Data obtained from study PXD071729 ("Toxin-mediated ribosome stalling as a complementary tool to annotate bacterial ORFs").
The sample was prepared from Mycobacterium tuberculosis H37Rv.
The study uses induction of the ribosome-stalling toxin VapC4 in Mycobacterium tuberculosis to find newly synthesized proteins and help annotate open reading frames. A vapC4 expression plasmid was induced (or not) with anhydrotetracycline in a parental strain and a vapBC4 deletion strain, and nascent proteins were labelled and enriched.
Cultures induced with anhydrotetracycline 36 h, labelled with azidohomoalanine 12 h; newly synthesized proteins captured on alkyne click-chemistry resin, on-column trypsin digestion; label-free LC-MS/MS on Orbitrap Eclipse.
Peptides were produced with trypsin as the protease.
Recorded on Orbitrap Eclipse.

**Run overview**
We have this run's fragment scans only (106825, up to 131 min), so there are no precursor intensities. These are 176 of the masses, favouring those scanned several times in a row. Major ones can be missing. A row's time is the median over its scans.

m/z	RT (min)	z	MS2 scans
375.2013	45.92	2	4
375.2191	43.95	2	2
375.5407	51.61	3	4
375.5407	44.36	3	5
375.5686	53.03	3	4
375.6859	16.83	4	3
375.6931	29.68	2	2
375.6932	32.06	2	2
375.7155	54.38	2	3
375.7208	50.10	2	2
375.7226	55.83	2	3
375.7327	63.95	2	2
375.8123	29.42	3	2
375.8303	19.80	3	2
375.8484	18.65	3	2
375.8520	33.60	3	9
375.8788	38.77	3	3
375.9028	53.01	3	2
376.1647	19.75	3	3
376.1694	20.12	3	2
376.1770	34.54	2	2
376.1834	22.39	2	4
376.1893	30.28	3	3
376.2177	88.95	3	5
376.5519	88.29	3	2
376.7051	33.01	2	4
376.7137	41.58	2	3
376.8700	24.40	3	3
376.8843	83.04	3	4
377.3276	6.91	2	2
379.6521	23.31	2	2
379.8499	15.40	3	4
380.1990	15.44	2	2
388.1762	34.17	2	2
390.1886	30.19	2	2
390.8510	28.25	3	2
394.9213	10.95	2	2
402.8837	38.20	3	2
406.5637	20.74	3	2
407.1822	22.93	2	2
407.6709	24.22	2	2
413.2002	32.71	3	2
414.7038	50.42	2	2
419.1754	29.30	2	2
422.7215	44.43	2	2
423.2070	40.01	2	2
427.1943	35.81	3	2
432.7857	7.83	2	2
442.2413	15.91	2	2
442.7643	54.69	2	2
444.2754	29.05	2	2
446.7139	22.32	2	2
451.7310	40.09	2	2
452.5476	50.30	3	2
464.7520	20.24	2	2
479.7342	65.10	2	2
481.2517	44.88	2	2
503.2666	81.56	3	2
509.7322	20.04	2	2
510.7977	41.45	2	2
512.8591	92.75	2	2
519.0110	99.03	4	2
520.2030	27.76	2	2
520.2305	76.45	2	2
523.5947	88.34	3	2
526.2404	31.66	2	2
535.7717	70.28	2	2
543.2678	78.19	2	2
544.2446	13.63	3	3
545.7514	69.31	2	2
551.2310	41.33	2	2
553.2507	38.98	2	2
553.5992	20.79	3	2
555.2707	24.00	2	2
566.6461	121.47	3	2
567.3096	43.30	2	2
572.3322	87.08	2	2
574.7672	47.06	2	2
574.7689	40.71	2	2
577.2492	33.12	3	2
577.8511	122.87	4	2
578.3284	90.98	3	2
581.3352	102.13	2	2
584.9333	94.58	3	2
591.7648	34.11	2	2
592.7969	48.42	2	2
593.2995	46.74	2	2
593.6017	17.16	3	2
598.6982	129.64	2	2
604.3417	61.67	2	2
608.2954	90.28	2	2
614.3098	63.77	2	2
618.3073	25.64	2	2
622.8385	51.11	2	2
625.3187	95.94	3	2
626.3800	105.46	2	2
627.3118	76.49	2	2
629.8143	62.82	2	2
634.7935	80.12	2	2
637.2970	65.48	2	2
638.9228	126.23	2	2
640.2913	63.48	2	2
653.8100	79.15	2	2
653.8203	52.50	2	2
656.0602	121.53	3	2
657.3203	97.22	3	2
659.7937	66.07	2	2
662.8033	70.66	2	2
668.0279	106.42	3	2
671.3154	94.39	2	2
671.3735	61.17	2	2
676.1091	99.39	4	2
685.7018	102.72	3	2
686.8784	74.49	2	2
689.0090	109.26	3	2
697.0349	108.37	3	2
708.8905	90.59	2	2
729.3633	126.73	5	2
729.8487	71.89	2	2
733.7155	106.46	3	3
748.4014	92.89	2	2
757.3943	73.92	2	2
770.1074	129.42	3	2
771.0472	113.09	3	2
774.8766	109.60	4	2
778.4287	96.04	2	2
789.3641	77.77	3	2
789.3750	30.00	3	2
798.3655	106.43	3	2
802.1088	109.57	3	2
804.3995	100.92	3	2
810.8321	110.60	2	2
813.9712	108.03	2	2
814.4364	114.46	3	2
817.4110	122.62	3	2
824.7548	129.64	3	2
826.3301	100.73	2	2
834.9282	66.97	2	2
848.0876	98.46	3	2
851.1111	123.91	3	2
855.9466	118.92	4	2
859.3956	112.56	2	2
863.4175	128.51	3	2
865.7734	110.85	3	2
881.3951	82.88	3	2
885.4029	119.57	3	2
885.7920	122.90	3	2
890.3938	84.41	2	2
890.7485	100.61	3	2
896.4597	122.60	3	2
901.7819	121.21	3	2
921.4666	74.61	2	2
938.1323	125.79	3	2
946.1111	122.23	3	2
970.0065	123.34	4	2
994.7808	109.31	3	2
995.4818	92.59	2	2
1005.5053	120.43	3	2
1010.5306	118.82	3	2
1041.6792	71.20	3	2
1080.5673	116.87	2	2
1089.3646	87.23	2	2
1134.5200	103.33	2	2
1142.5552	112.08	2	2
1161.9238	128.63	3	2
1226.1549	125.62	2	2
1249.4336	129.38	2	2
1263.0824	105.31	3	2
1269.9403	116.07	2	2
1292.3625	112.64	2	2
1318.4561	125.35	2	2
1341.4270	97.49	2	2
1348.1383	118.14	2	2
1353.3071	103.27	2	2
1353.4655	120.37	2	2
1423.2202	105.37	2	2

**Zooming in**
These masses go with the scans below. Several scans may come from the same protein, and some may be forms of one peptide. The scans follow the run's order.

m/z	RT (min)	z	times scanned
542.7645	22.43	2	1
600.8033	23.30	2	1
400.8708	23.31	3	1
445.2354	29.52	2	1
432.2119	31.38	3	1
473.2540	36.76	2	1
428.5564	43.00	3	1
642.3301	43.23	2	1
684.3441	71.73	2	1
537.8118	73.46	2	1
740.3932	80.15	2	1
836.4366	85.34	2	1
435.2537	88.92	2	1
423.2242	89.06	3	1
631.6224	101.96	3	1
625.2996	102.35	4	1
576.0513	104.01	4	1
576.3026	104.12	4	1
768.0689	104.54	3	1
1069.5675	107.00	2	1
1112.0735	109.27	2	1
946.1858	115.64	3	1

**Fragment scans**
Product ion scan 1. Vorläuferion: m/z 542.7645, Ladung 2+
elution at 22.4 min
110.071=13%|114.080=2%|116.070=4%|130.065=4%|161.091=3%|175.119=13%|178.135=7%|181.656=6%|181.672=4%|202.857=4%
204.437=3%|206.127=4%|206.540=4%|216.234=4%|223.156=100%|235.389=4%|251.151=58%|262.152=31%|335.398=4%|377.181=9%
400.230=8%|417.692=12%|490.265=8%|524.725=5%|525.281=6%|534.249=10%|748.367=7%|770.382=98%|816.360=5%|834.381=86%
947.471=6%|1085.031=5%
Peptide: HIPM(+15.99)TNAER
Assignment confidence: probable, 90%
Protein: CysO-cysteine peptidase (mec, P9WHS1)
Matched peaks: 175.119 y1, 834.381 y7, 417.692 y7++, 947.471 y8, 251.151 b2, 770.382 y7-CH4SO, 816.360 y7-H2O, 223.156 a2, 534.249 precursor-NH3++, 110.071 Imm-H

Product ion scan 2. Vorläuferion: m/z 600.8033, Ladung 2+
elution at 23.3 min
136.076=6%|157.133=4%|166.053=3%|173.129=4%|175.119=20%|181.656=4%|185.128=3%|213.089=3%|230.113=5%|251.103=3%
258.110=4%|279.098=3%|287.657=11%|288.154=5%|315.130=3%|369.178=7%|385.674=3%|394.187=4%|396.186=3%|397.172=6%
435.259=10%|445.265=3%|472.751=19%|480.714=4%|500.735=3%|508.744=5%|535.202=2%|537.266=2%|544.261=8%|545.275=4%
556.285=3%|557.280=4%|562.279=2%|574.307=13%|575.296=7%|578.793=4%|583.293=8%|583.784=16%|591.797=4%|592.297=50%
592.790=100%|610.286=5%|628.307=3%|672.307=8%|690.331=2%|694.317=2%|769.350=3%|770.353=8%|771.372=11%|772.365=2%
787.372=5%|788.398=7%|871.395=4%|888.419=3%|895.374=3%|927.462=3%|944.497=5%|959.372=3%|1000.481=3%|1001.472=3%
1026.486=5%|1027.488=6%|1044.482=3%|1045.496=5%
Peptide: LAQTPDERDR
Assignment confidence: secure, 99%
Protein: Peptidase M20 domain-containing protein 2 (amiB1, L7N690)
Matched peaks: 175.119 y1, 575.296 y4, 787.372 y6, 394.187 y6++, 888.419 y7, 508.744 y8++, 544.261 y9++, 185.128 b2, 1026.486 b9, 557.280 y4-H2O, 672.307 y5-H2O, 385.674 y6-NH3++, 871.395 y7-NH3, 157.133 a2, 591.797 precursor-H2O++

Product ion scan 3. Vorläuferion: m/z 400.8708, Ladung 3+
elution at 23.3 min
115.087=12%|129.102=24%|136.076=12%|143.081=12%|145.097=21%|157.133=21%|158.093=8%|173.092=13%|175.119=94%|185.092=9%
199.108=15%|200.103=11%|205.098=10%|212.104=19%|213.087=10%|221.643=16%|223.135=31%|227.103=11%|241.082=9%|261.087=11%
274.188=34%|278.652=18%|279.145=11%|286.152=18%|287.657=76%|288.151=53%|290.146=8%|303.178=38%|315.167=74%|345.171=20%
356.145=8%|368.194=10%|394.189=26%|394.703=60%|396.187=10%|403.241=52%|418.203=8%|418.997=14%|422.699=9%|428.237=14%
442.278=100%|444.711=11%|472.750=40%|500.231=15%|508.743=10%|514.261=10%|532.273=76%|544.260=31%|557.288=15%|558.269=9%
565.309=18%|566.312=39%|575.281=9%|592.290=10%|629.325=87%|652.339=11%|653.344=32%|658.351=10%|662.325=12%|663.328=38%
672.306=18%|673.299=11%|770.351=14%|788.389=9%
Same neutral mass as scan 2, in a different charge state and at about the same time. The peaks in common include that scan's y1, y6++, y8++ and y9++.
Peptide: LAQTPDERDR
Assignment confidence: secure, 99%
Protein: Peptidase M20 domain-containing protein 2 (amiB1, L7N690)
Matched peaks: 175.119 y1, 290.146 y2, 288.151 y4++, 394.189 y6++, 444.711 y7++, 508.743 y8++, 544.260 y9++, 158.093 y1-NH3, 428.237 y3-H2O, 558.269 y4-NH3, 279.145 y4-H2O++, 672.306 y5-H2O, 673.299 y5-NH3, 770.351 y6-NH3, 500.231 y8-NH3++, 157.133 a2

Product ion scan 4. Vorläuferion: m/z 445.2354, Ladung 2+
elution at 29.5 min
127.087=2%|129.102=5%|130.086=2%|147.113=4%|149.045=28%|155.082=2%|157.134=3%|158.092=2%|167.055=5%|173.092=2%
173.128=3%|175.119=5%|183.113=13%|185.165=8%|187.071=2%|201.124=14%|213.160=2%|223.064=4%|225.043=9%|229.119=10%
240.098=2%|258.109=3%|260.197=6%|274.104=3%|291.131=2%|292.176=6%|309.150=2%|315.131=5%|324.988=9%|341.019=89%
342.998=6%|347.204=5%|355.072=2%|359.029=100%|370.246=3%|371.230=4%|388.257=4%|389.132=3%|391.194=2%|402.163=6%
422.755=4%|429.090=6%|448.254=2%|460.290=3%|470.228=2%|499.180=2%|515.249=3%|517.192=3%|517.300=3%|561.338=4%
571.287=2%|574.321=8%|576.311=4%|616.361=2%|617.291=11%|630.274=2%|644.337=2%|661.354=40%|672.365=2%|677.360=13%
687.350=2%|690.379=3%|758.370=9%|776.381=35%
Peptide: LDSGEQLK
Assignment confidence: secure, 99%
Protein: CysO-cysteine peptidase (mec, P9WHS1)
Matched peaks: 147.113 y1, 260.197 y2, 388.257 y3, 517.300 y4, 574.321 y5, 661.354 y6, 776.381 y7, 229.119 b2, 630.274 b6, 129.102 y1-H2O, 130.086 y1-NH3, 370.246 y3-H2O, 371.230 y3-NH3, 758.370 y7-H2O, 201.124 a2, 274.104 SGE internal, 315.131 GEQ internal, 389.132 DSGE internal, 402.163 SGEQ internal
Likely also present: VLTGATATR, 2+, precursor 445.26. Ions: 175.119 y1, 213.160 b2, 347.204 y3, 448.254 y4, 576.311 y6, 677.360 y7

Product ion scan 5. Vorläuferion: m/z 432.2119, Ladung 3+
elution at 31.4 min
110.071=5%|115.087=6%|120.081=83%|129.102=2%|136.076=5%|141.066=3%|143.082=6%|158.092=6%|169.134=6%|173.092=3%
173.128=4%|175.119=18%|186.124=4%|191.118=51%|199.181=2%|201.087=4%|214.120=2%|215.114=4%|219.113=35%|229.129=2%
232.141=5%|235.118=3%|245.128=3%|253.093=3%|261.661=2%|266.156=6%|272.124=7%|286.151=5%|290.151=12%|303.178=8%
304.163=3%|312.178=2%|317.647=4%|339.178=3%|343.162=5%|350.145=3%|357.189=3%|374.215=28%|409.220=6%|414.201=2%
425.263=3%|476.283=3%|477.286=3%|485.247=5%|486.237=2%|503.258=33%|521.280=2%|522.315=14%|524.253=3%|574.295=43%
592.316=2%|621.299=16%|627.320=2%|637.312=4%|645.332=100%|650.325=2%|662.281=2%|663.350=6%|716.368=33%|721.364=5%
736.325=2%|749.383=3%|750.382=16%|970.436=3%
Peptide: PVQPHDPDYAR
Assignment confidence: probable, 85%
Runners-up: another sequence or form (outside chance, 15%)
Protein: F420H(2)-dependent quinone reductase Rv1261c (Rv1261c, P9WP13)
Matched peaks: 175.119 y1, 409.220 y3, 524.253 y4, 621.299 y5, 736.325 y6, 970.436 y8, 158.092 y1-NH3, 229.129 y2-NH3, 169.134 a2, 110.071 Imm-H, 136.076 Imm-Y

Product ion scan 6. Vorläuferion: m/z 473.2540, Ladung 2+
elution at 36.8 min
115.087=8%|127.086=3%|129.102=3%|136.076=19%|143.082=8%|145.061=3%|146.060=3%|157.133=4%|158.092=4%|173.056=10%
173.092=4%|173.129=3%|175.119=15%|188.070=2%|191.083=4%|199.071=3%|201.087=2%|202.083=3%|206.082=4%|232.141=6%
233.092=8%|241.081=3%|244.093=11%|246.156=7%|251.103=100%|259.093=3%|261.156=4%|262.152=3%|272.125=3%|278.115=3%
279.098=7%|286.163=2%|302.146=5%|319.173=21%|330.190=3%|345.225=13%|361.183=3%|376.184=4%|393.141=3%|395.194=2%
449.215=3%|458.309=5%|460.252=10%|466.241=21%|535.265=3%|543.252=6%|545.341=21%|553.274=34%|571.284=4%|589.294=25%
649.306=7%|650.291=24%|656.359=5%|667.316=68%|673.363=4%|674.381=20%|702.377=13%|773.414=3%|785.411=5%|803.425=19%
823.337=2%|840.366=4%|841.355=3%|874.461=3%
Peptide: AAEESIVAR
Assignment confidence: secure, 99%
Protein: Dihydroorotase (pyrC, P9WHL3)
Matched peaks: 175.119 y1, 246.156 y2, 345.225 y3, 458.309 y4, 545.341 y5, 674.381 y6, 803.425 y7, 874.461 y8, 143.082 b2, 272.125 b3, 158.092 y1-NH3, 785.411 y7-H2O, 115.087 a2
Likely also present: DGAIEVEGR, 2+, precursor 473.24. Ions: 173.056 b2, 232.141 y2, 244.093 b3, 361.183 y3, 460.252 y4, 589.294 y5, 702.377 y6, 773.414 y7

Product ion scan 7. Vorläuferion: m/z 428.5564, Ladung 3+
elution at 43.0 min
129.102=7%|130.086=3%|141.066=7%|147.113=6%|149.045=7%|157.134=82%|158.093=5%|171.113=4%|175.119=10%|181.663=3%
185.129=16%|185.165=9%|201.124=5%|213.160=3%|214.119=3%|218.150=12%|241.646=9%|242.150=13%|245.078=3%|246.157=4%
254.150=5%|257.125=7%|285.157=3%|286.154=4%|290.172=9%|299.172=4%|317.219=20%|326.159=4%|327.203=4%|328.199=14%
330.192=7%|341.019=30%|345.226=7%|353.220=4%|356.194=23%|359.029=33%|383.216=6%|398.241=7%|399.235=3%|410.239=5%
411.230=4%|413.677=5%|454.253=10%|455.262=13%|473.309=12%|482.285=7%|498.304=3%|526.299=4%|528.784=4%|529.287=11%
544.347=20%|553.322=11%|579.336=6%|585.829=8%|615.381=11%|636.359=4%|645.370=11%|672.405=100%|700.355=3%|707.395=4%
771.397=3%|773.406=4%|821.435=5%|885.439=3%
Peptide: ADLVNAM(+15.99)VAHAR
Assignment confidence: probable, 90%
Protein: CysO-cysteine peptidase (mec, P9WHS1)
Matched peaks: 175.119 y1, 246.157 y2, 383.216 y3, 454.253 y4, 553.322 y5, 700.355 y6, 771.397 y7, 885.439 y8, 158.093 y1-NH3, 636.359 y6-CH4SO, 707.395 y7-CH4SO, 821.435 y8-CH4SO

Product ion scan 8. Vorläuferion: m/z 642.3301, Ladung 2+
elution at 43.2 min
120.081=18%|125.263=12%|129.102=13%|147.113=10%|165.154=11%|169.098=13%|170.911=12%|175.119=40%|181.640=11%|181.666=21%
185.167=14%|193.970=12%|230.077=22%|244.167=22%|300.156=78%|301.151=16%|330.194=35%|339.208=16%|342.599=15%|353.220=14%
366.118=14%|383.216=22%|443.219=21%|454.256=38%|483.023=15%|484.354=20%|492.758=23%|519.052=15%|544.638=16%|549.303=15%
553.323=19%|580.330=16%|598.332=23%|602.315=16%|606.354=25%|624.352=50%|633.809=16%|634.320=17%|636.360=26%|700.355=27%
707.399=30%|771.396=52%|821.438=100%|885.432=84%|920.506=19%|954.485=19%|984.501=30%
Same neutral mass as scan 7, at another charge and at about the same time. The peaks in common include scan 7's y1, y3, y4, y5, y6, y7 and y8.
Peptide: ADLVNAM(+15.99)VAHAR
Assignment confidence: secure, 99%
Protein: CysO-cysteine peptidase (mec, P9WHS1)
Matched peaks: 175.119 y1, 383.216 y3, 454.256 y4, 553.323 y5, 700.355 y6, 771.396 y7, 885.432 y8, 443.219 y8++, 984.501 y9, 492.758 y9++, 549.303 y10++, 300.156 b3, 636.360 y6-CH4SO, 707.399 y7-CH4SO, 821.438 y8-CH4SO, 920.506 y9-CH4SO, 633.809 precursor-NH3++

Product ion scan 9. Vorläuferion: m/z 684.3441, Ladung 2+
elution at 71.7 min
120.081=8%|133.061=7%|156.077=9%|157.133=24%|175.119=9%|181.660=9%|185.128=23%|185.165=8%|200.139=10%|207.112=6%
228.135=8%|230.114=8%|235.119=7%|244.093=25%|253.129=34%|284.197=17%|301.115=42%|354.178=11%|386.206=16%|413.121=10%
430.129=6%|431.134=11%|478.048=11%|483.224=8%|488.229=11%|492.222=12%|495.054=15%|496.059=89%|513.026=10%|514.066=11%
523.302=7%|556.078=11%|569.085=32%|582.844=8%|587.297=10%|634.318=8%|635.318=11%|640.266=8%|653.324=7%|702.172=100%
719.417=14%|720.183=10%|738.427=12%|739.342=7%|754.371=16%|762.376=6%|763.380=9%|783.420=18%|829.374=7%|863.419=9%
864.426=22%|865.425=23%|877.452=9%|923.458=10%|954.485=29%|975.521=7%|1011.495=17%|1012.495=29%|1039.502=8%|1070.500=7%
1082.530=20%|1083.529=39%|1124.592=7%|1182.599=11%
Peptide: DQGISITAEVTPH
Assignment confidence: secure, 99%
Protein: Dihydroorotase (pyrC, P9WHL3)
Matched peaks: 156.077 y1, 253.129 y2, 354.178 y3, 653.324 y6, 754.371 y7, 954.485 y9, 1124.592 y11, 244.093 b2, 301.115 b3, 235.119 y2-H2O, 635.318 y6-H2O, 483.224 b5-H2O

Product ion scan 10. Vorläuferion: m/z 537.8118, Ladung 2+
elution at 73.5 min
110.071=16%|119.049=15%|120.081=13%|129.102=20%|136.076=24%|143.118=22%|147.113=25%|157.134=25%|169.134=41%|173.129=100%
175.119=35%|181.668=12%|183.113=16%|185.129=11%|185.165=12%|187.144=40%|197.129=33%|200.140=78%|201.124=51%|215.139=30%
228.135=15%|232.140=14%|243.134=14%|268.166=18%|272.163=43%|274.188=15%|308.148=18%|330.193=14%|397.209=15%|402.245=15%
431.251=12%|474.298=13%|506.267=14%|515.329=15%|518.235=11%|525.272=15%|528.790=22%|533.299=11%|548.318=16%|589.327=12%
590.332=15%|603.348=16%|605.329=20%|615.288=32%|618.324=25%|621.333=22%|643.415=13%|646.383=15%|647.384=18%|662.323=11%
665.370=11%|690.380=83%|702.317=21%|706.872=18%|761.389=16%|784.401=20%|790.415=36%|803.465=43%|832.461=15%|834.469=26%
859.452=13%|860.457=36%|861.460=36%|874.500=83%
Peptide: SLALSEVTVR
Assignment confidence: secure, 99%
Protein: Peptidase M20 domain-containing protein 2 (amiB1, L7N690)
Matched peaks: 175.119 y1, 274.188 y2, 603.348 y5, 690.380 y6, 803.465 y7, 874.500 y8, 201.124 b2, 272.163 b3, 183.113 b2-H2O, 173.129 a2

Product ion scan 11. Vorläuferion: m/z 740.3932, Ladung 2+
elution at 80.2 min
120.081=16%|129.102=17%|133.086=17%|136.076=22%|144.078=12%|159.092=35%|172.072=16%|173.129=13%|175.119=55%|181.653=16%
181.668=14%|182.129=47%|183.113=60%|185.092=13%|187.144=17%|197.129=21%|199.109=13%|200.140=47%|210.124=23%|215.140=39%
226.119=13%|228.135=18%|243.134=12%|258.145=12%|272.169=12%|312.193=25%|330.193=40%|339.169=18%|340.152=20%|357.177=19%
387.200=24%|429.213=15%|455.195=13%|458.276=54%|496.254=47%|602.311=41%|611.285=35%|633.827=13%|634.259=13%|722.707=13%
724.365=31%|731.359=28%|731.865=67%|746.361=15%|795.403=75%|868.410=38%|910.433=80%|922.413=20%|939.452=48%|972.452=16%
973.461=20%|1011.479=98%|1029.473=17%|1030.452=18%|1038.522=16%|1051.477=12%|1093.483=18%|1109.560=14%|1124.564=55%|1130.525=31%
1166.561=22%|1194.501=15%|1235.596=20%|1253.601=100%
Peptide: LTVGAVAHEGPMAAR
Assignment confidence: secure, 99%
Protein: Dihydroorotase (pyrC, P9WHL3)
Matched peaks: 175.119 y1, 602.311 y6, 731.359 y7, 868.410 y8, 939.452 y9, 1038.522 y10, 1109.560 y11, 1166.561 y12, 215.140 b2, 357.177 y7-H2O++, 922.413 y9-NH3, 197.129 b2-H2O, 187.144 a2, 258.145 TVG internal
Likely also present: QVELTDAIDTYGR, 2+, precursor 740.87. Ions: 228.135 b2, 496.254 y4, 611.285 y5, 724.365 y6, 795.403 y7, 910.433 y8, 1011.479 y9, 1124.564 y10, 1253.601 y11

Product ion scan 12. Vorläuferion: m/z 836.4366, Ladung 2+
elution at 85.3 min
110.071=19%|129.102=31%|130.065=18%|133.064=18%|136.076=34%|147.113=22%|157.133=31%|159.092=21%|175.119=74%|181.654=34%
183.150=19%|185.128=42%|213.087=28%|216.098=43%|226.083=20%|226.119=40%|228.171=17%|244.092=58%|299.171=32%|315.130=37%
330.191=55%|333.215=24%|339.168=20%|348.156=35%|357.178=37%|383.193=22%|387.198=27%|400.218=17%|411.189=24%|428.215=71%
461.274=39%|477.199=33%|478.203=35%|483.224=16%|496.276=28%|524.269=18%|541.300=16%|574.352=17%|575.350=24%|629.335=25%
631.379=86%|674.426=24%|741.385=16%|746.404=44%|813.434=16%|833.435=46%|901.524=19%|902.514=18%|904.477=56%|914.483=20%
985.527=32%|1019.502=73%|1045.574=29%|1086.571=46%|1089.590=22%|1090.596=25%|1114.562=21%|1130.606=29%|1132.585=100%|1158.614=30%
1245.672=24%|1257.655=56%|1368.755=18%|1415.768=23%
Peptide: LATEPDAHYVLVSTR
Assignment confidence: probable, 90%
Protein: CysO-cysteine peptidase (mec, P9WHS1)
Matched peaks: 175.119 y1, 575.350 y5, 1045.574 y9, 1257.655 y11, 629.335 y11++, 185.128 b2, 157.133 a2, 110.071 Imm-H, 136.076 Imm-Y

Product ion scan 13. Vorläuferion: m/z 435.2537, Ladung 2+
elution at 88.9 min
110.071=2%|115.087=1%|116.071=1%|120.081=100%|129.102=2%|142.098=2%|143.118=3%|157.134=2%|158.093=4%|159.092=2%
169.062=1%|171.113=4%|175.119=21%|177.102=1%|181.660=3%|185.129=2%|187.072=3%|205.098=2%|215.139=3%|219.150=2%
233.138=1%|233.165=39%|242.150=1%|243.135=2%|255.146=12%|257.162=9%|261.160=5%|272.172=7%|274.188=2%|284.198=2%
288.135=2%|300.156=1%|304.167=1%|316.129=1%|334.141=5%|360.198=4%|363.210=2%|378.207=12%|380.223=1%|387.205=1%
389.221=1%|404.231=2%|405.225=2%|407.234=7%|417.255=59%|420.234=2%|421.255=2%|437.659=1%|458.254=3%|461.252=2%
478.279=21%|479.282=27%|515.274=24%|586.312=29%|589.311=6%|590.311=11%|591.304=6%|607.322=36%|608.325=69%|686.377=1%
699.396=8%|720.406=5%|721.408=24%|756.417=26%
Peptide: LGLAGWPR
Assignment confidence: secure, 99%
Protein: Dihydroorotase (pyrC, P9WHL3)
Matched peaks: 175.119 y1, 272.172 y2, 458.254 y3, 515.274 y4, 586.312 y5, 699.396 y6, 756.417 y7, 171.113 b2, 284.198 b3, 158.093 y1-NH3, 255.146 y2-NH3, 143.118 a2, 242.150 GLA internal, 159.092 Imm-W
Likely also present: FLEGFVR, 2+, precursor 434.24. Ions: 261.160 b2, 274.188 y2, 421.255 y3, 478.279 y4, 607.322 y5, 720.406 y6

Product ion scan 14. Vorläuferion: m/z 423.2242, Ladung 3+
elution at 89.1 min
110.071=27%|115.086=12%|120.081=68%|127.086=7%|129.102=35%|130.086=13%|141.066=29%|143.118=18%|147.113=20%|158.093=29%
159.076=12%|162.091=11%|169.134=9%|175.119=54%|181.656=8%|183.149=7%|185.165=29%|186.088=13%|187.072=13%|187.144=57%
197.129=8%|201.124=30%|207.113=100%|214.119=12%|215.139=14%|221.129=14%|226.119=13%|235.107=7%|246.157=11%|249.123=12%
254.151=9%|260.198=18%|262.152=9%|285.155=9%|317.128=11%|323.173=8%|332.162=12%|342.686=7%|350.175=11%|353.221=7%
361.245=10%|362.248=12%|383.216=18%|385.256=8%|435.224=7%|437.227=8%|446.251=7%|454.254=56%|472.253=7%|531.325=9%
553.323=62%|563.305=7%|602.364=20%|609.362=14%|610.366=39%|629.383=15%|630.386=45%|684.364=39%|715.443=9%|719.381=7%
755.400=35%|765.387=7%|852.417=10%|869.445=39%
Against scan 8, the neutral mass is about 15.99 Da lighter. Recurring here: scan 8's y1, y3, y4 and y5. Shifted by that mass, divided by the ion's charge: that scan's y6 to 684.364, y7 to 755.400, y8 to 869.445, y8++ to 435.224.
Peptide: ADLVNAMVAHAR
Assignment confidence: secure, 99%
Protein: CysO-cysteine peptidase (mec, P9WHS1)
Matched peaks: 175.119 y1, 246.157 y2, 383.216 y3, 454.254 y4, 553.323 y5, 684.364 y6, 342.686 y6++, 755.400 y7, 869.445 y8, 435.224 y8++, 187.072 b2, 158.093 y1-NH3, 437.227 y4-NH3, 852.417 y8-NH3, 159.076 a2, 285.155 VNA internal, 317.128 NAM internal, 110.071 Imm-H

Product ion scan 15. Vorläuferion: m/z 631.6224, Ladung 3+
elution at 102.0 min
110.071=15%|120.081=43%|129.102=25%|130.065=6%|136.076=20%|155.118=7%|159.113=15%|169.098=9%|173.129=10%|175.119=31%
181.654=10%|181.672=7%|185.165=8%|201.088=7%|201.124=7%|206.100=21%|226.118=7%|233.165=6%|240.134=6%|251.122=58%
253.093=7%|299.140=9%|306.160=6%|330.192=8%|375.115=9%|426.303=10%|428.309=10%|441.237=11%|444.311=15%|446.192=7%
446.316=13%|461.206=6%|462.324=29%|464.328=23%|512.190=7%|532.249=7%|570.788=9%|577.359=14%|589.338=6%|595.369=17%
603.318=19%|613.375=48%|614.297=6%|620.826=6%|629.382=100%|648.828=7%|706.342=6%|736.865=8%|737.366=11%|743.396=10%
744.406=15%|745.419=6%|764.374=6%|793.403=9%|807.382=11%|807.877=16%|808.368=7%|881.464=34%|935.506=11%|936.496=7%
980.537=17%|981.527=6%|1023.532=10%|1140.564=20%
Peptide: MFSDDGVC(+57.02)VHDPLIMR with an M+1 precursor
Assignment confidence: secure, 99%
Protein: Dihydroorotase (pyrC, P9WHL3)
Matched peaks: 175.119 y1, 306.160 y2, 629.382 y5, 744.406 y6, 881.464 y7, 441.237 y7++, 980.537 y8, 1140.564 y9, 570.788 y9++, 648.828 y11++, 706.342 y12++, 807.382 y14++, 251.122 a2, 253.093 HD internal, 375.115 SDDG internal, 512.190 C(+57.02)VHD internal, 110.071 Imm-H, 120.081 Imm-F, 807.877 y14++ isotope

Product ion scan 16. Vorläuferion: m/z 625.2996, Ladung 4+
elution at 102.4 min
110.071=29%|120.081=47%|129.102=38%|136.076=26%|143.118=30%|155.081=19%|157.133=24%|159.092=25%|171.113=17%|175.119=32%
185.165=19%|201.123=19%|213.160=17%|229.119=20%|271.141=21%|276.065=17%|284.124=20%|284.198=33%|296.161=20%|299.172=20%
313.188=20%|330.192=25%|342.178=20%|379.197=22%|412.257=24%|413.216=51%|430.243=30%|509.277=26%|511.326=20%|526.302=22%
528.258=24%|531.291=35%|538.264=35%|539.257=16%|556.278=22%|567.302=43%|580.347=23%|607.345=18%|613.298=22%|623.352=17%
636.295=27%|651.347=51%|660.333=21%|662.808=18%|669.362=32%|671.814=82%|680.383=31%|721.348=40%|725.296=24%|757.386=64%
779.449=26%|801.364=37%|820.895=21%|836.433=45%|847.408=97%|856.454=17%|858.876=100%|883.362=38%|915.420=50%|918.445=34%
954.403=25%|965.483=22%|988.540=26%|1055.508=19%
Peptide: QALADGIIDC(+57.02)VATDHAPHAEHEK
Assignment confidence: secure, 99%
Protein: Dihydroorotase (pyrC, P9WHL3)
Matched peaks: 413.216 y3, 613.298 y5, 847.408 y7, 918.445 y8, 1055.508 y9, 528.258 y9++, 636.295 y11++, 671.814 y12++, 721.348 y13++, 801.364 y14++, 858.876 y15++, 915.420 y16++, 313.188 b3, 556.278 b6, 669.362 b7, 129.102 y1-H2O, 662.808 y12-H2O++, 296.161 b3-NH3, 538.264 b6-H2O, 651.347 b7-H2O, 143.118 GI-CO internal, 171.113 GI internal, 201.123 ID-CO internal, 229.119 ID internal, 276.065 DC(+57.02) internal, 284.198 GII internal, 110.071 Imm-H
Likely also present: DRYFADDALSEDKLVPEGIEGR, 4+, precursor 624.56. Ions: 175.119 y1, 531.291 y5, 660.333 y6, 757.386 y7, 856.454 y8, 883.362 b7, 954.403 b8

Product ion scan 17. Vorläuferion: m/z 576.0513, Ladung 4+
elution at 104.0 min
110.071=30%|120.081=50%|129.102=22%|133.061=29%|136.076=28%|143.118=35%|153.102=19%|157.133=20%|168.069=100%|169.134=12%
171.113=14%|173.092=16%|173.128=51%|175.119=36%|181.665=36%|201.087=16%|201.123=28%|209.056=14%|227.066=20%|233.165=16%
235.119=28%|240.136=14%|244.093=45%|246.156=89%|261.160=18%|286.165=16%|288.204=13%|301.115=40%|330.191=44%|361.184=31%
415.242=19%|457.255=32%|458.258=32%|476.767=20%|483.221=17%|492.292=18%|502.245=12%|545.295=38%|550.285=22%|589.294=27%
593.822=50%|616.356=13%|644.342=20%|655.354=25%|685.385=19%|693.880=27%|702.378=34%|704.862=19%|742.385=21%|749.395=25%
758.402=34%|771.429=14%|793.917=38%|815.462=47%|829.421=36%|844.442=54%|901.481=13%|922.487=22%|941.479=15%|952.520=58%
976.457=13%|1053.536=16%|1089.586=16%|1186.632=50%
Against scan 9, the neutral mass is about 933.50 Da heavier. Shared peaks include that scan's b2 and b3. Moved by the same mass: that scan's y1 to 1089.586 (y9 here), y2 to 1186.632 (y10 here).
Peptide: DQGISITAEVTPHHLLLDDAR
Assignment confidence: secure, 99%
Protein: Dihydroorotase (pyrC, P9WHL3)
Matched peaks: 175.119 y1, 246.156 y2, 361.184 y3, 589.294 y5, 702.378 y6, 815.462 y7, 952.520 y8, 476.767 y8++, 1089.586 y9, 545.295 y9++, 1186.632 y10, 593.822 y10++, 644.342 y11++, 693.880 y12++, 758.402 y13++, 793.917 y14++, 844.442 y15++, 244.093 b2, 301.115 b3, 749.395 y13-H2O++, 227.066 b2-NH3, 483.221 b5-H2O, 143.118 GI-CO internal, 171.113 GI internal, 173.092 TA internal, 173.128 IS-CO internal, 201.087 AE internal, 201.123 IS internal, 235.119 PH internal, 110.071 Imm-H

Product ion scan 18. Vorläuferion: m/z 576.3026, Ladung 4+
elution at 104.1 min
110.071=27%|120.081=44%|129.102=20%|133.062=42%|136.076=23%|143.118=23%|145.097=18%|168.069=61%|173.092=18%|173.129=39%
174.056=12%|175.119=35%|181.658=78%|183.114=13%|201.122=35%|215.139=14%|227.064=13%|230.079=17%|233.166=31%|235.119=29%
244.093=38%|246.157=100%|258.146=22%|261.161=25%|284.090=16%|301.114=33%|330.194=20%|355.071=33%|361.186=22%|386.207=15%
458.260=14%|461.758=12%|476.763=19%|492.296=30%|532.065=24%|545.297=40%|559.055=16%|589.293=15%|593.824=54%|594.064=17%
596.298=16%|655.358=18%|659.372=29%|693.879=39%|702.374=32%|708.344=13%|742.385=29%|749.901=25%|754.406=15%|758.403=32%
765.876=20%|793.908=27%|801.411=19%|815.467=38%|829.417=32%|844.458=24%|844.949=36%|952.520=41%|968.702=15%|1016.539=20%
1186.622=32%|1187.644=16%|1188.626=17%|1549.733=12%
Peptide: DQGISITAEVTPHHLLLDDAR with an M+1 precursor
Assignment confidence: secure, 99%
Protein: Dihydroorotase (pyrC, P9WHL3)
Matched peaks: 175.119 y1, 246.157 y2, 361.186 y3, 589.293 y5, 702.374 y6, 815.467 y7, 952.520 y8, 476.763 y8++, 545.297 y9++, 1186.622 y10, 593.824 y10++, 693.879 y12++, 758.403 y13++, 793.908 y14++, 844.458 y15++, 244.093 b2, 301.114 b3, 749.901 y13-NH3++, 227.064 b2-NH3, 284.090 b3-NH3, 596.298 b6-H2O, 145.097 TA-CO internal, 173.092 TA internal, 173.129 IS-CO internal, 183.114 IS-H2O internal, 201.122 IS internal, 215.139 IT internal, 235.119 PH internal, 258.146 GIS internal, 386.207 QGIS internal, 110.071 Imm-H

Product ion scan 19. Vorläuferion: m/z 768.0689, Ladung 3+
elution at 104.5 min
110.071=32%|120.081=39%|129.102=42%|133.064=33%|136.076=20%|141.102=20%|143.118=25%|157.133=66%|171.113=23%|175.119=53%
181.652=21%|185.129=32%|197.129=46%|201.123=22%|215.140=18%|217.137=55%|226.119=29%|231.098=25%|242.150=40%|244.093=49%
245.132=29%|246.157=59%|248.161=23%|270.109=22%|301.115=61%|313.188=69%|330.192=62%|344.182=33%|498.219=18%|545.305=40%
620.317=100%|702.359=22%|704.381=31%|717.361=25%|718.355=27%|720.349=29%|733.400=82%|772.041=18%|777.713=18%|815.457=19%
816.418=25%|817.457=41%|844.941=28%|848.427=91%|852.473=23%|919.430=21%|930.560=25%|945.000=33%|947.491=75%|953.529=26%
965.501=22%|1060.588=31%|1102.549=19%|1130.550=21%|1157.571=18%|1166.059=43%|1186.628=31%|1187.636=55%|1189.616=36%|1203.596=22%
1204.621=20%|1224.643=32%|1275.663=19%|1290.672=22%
Peptide: DQGISITAEVTPHHLLLDDAR with an M+1 precursor
Assignment confidence: uncertain, 55%
Runners-up: another sequence or form (uncertain, 45%)
Protein: Dihydroorotase (pyrC, P9WHL3), if the peptide is right
Matched peaks: 175.119 y1, 246.157 y2, 815.457 y7, 1186.628 y10, 244.093 b2, 301.115 b3, 110.071 Imm-H, 1187.636 y10 isotope

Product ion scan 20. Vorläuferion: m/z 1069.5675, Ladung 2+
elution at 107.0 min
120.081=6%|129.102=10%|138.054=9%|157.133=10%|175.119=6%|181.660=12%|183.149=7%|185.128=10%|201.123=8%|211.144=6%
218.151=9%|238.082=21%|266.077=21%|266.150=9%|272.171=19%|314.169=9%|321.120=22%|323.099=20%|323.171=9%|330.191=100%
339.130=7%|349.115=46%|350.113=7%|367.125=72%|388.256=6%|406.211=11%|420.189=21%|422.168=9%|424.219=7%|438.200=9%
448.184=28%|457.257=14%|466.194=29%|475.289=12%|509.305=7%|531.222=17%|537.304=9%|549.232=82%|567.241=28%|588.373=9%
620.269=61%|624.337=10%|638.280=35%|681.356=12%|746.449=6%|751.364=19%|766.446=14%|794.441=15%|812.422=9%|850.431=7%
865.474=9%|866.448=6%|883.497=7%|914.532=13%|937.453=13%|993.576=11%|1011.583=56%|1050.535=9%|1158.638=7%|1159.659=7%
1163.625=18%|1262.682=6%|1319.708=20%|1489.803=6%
Peptide: ALEYATGLGVLIAQHAEEPR
Assignment confidence: probable, 90%
Protein: Dihydroorotase (pyrC, P9WHL3)
Matched peaks: 175.119 y1, 272.171 y2, 937.453 y8, 1050.535 y9, 1163.625 y10, 1262.682 y11, 1319.708 y12, 1489.803 y14, 185.128 b2, 314.169 b3, 157.133 a2

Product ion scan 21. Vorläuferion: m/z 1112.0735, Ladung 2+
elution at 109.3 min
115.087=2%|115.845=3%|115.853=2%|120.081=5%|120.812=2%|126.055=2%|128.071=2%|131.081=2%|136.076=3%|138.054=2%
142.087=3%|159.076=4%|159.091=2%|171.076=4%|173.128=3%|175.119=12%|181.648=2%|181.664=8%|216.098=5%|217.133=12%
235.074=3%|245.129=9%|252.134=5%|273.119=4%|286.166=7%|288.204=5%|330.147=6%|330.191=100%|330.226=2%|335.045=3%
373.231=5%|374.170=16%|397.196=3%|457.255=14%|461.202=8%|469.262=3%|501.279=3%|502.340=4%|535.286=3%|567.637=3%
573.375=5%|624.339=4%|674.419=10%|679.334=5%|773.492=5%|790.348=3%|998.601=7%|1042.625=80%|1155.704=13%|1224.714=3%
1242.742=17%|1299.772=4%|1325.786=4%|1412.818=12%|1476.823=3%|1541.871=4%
Peptide: SANTPFESM(+15.99)SLPATVTATLLR
Assignment confidence: secure, 99%
Protein: Dihydroorotase (pyrC, P9WHL3)
Matched peaks: 175.119 y1, 288.204 y2, 502.340 y4, 573.375 y5, 674.419 y6, 773.492 y7, 1042.625 y10, 1155.704 y11, 1242.742 y12, 1476.823 y14, 159.076 b2, 273.119 b3, 374.170 b4, 1224.714 y12-H2O, 1325.786 y13-CH4SO, 1412.818 y14-CH4SO, 131.081 a2, 245.129 a3, 216.098 NT internal, 235.074 SM(+15.99) internal, 461.202 PFES internal, 120.081 Imm-F

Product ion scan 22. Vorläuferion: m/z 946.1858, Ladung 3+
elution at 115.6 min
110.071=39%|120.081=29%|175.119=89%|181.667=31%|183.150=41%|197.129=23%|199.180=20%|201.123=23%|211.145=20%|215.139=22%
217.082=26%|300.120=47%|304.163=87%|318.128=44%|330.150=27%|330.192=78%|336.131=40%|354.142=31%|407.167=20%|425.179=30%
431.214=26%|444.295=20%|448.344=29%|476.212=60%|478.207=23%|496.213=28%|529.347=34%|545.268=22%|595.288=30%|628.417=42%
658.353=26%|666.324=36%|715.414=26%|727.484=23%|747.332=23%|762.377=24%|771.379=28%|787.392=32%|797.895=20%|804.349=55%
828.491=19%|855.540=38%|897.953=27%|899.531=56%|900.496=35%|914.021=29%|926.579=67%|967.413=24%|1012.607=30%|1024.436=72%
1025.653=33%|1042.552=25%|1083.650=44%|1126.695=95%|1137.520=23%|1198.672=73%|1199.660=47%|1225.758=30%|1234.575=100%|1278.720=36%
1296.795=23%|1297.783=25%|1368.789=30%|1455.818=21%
Peptide: ESHAAVAPHLGVNAADAVTVAQVAIGVLR
Assignment confidence: secure, 99%
Protein: Peptidase M20 domain-containing protein 2 (amiB1, L7N690)
Matched peaks: 175.119 y1, 444.295 y4, 628.417 y6, 727.484 y7, 855.540 y8, 926.579 y9, 1025.653 y10, 1126.695 y11, 1225.758 y12, 1296.795 y13, 217.082 b2, 354.142 b3, 425.179 b4, 496.213 b5, 595.288 b6, 666.324 b7, 336.131 b3-H2O, 407.167 b4-H2O, 478.207 b5-H2O, 762.377 b16-NH3++, 797.895 b17-NH3++, 897.953 b19-NH3++, 110.071 Imm-H
Likely also present: TDTLVDELTADITNTPLGYGGVDGDER, 3+, precursor 946.45. Ions: 304.163 y2, 318.128 b3, 431.214 b4, 476.212 y4, 747.332 y7, 804.349 y8, 967.413 y9, 1024.436 y10, 1137.520 y11, 1234.575 y12

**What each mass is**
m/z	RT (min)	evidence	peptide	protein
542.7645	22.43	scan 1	HIPM(+15.99)TNAER	mec
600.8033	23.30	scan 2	LAQTPDERDR	amiB1
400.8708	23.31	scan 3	LAQTPDERDR	amiB1
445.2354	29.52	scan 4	LDSGEQLK	mec
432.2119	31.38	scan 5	PVQPHDPDYAR	Rv1261c
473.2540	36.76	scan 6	AAEESIVAR	pyrC
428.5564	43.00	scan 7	ADLVNAM(+15.99)VAHAR	mec
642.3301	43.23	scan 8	ADLVNAM(+15.99)VAHAR	mec
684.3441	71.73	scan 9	DQGISITAEVTPH	pyrC
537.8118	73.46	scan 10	SLALSEVTVR	amiB1
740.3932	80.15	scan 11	LTVGAVAHEGPMAAR	pyrC
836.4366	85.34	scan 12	LATEPDAHYVLVSTR	mec
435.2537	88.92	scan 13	LGLAGWPR	pyrC
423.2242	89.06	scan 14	ADLVNAMVAHAR	mec
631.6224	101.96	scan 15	MFSDDGVC(+57.02)VHDPLIMR with an M+1 precursor	pyrC
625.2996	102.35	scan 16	QALADGIIDC(+57.02)VATDHAPHAEHEK	pyrC
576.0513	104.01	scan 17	DQGISITAEVTPHHLLLDDAR	pyrC
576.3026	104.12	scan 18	DQGISITAEVTPHHLLLDDAR with an M+1 precursor	pyrC
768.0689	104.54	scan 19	DQGISITAEVTPHHLLLDDAR with an M+1 precursor (uncertain)	pyrC, if the peptide is right
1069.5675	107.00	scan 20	ALEYATGLGVLIAQHAEEPR	pyrC
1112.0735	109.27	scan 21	SANTPFESM(+15.99)SLPATVTATLLR	pyrC
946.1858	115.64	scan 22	ESHAAVAPHLGVNAADAVTVAQVAIGVLR	amiB1

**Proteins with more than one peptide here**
- Scans 1, 4, 7, 8, 12 and 14: 4 peptides of CysO-cysteine peptidase (mec, P9WHS1). These scans cover residues 15-26, 49-57, 64-71 and 104-118 of its 146 residues.
- Scans 2, 3, 10 and 22: 3 peptides of Peptidase M20 domain-containing protein 2 (amiB1, L7N690). These scans cover residues 165-174, 179-207 and 374-383 of its 394 residues.
- Scans 6, 9, 11, 13, 15, 16, 17, 18, 20 and 21: 9 peptides of Dihydroorotase (pyrC, P9WHL3). These scans cover residues 147-162, 164-215, 246-266, 291-313 and 398-418 of its 430 residues. Scan 19 may belong here too.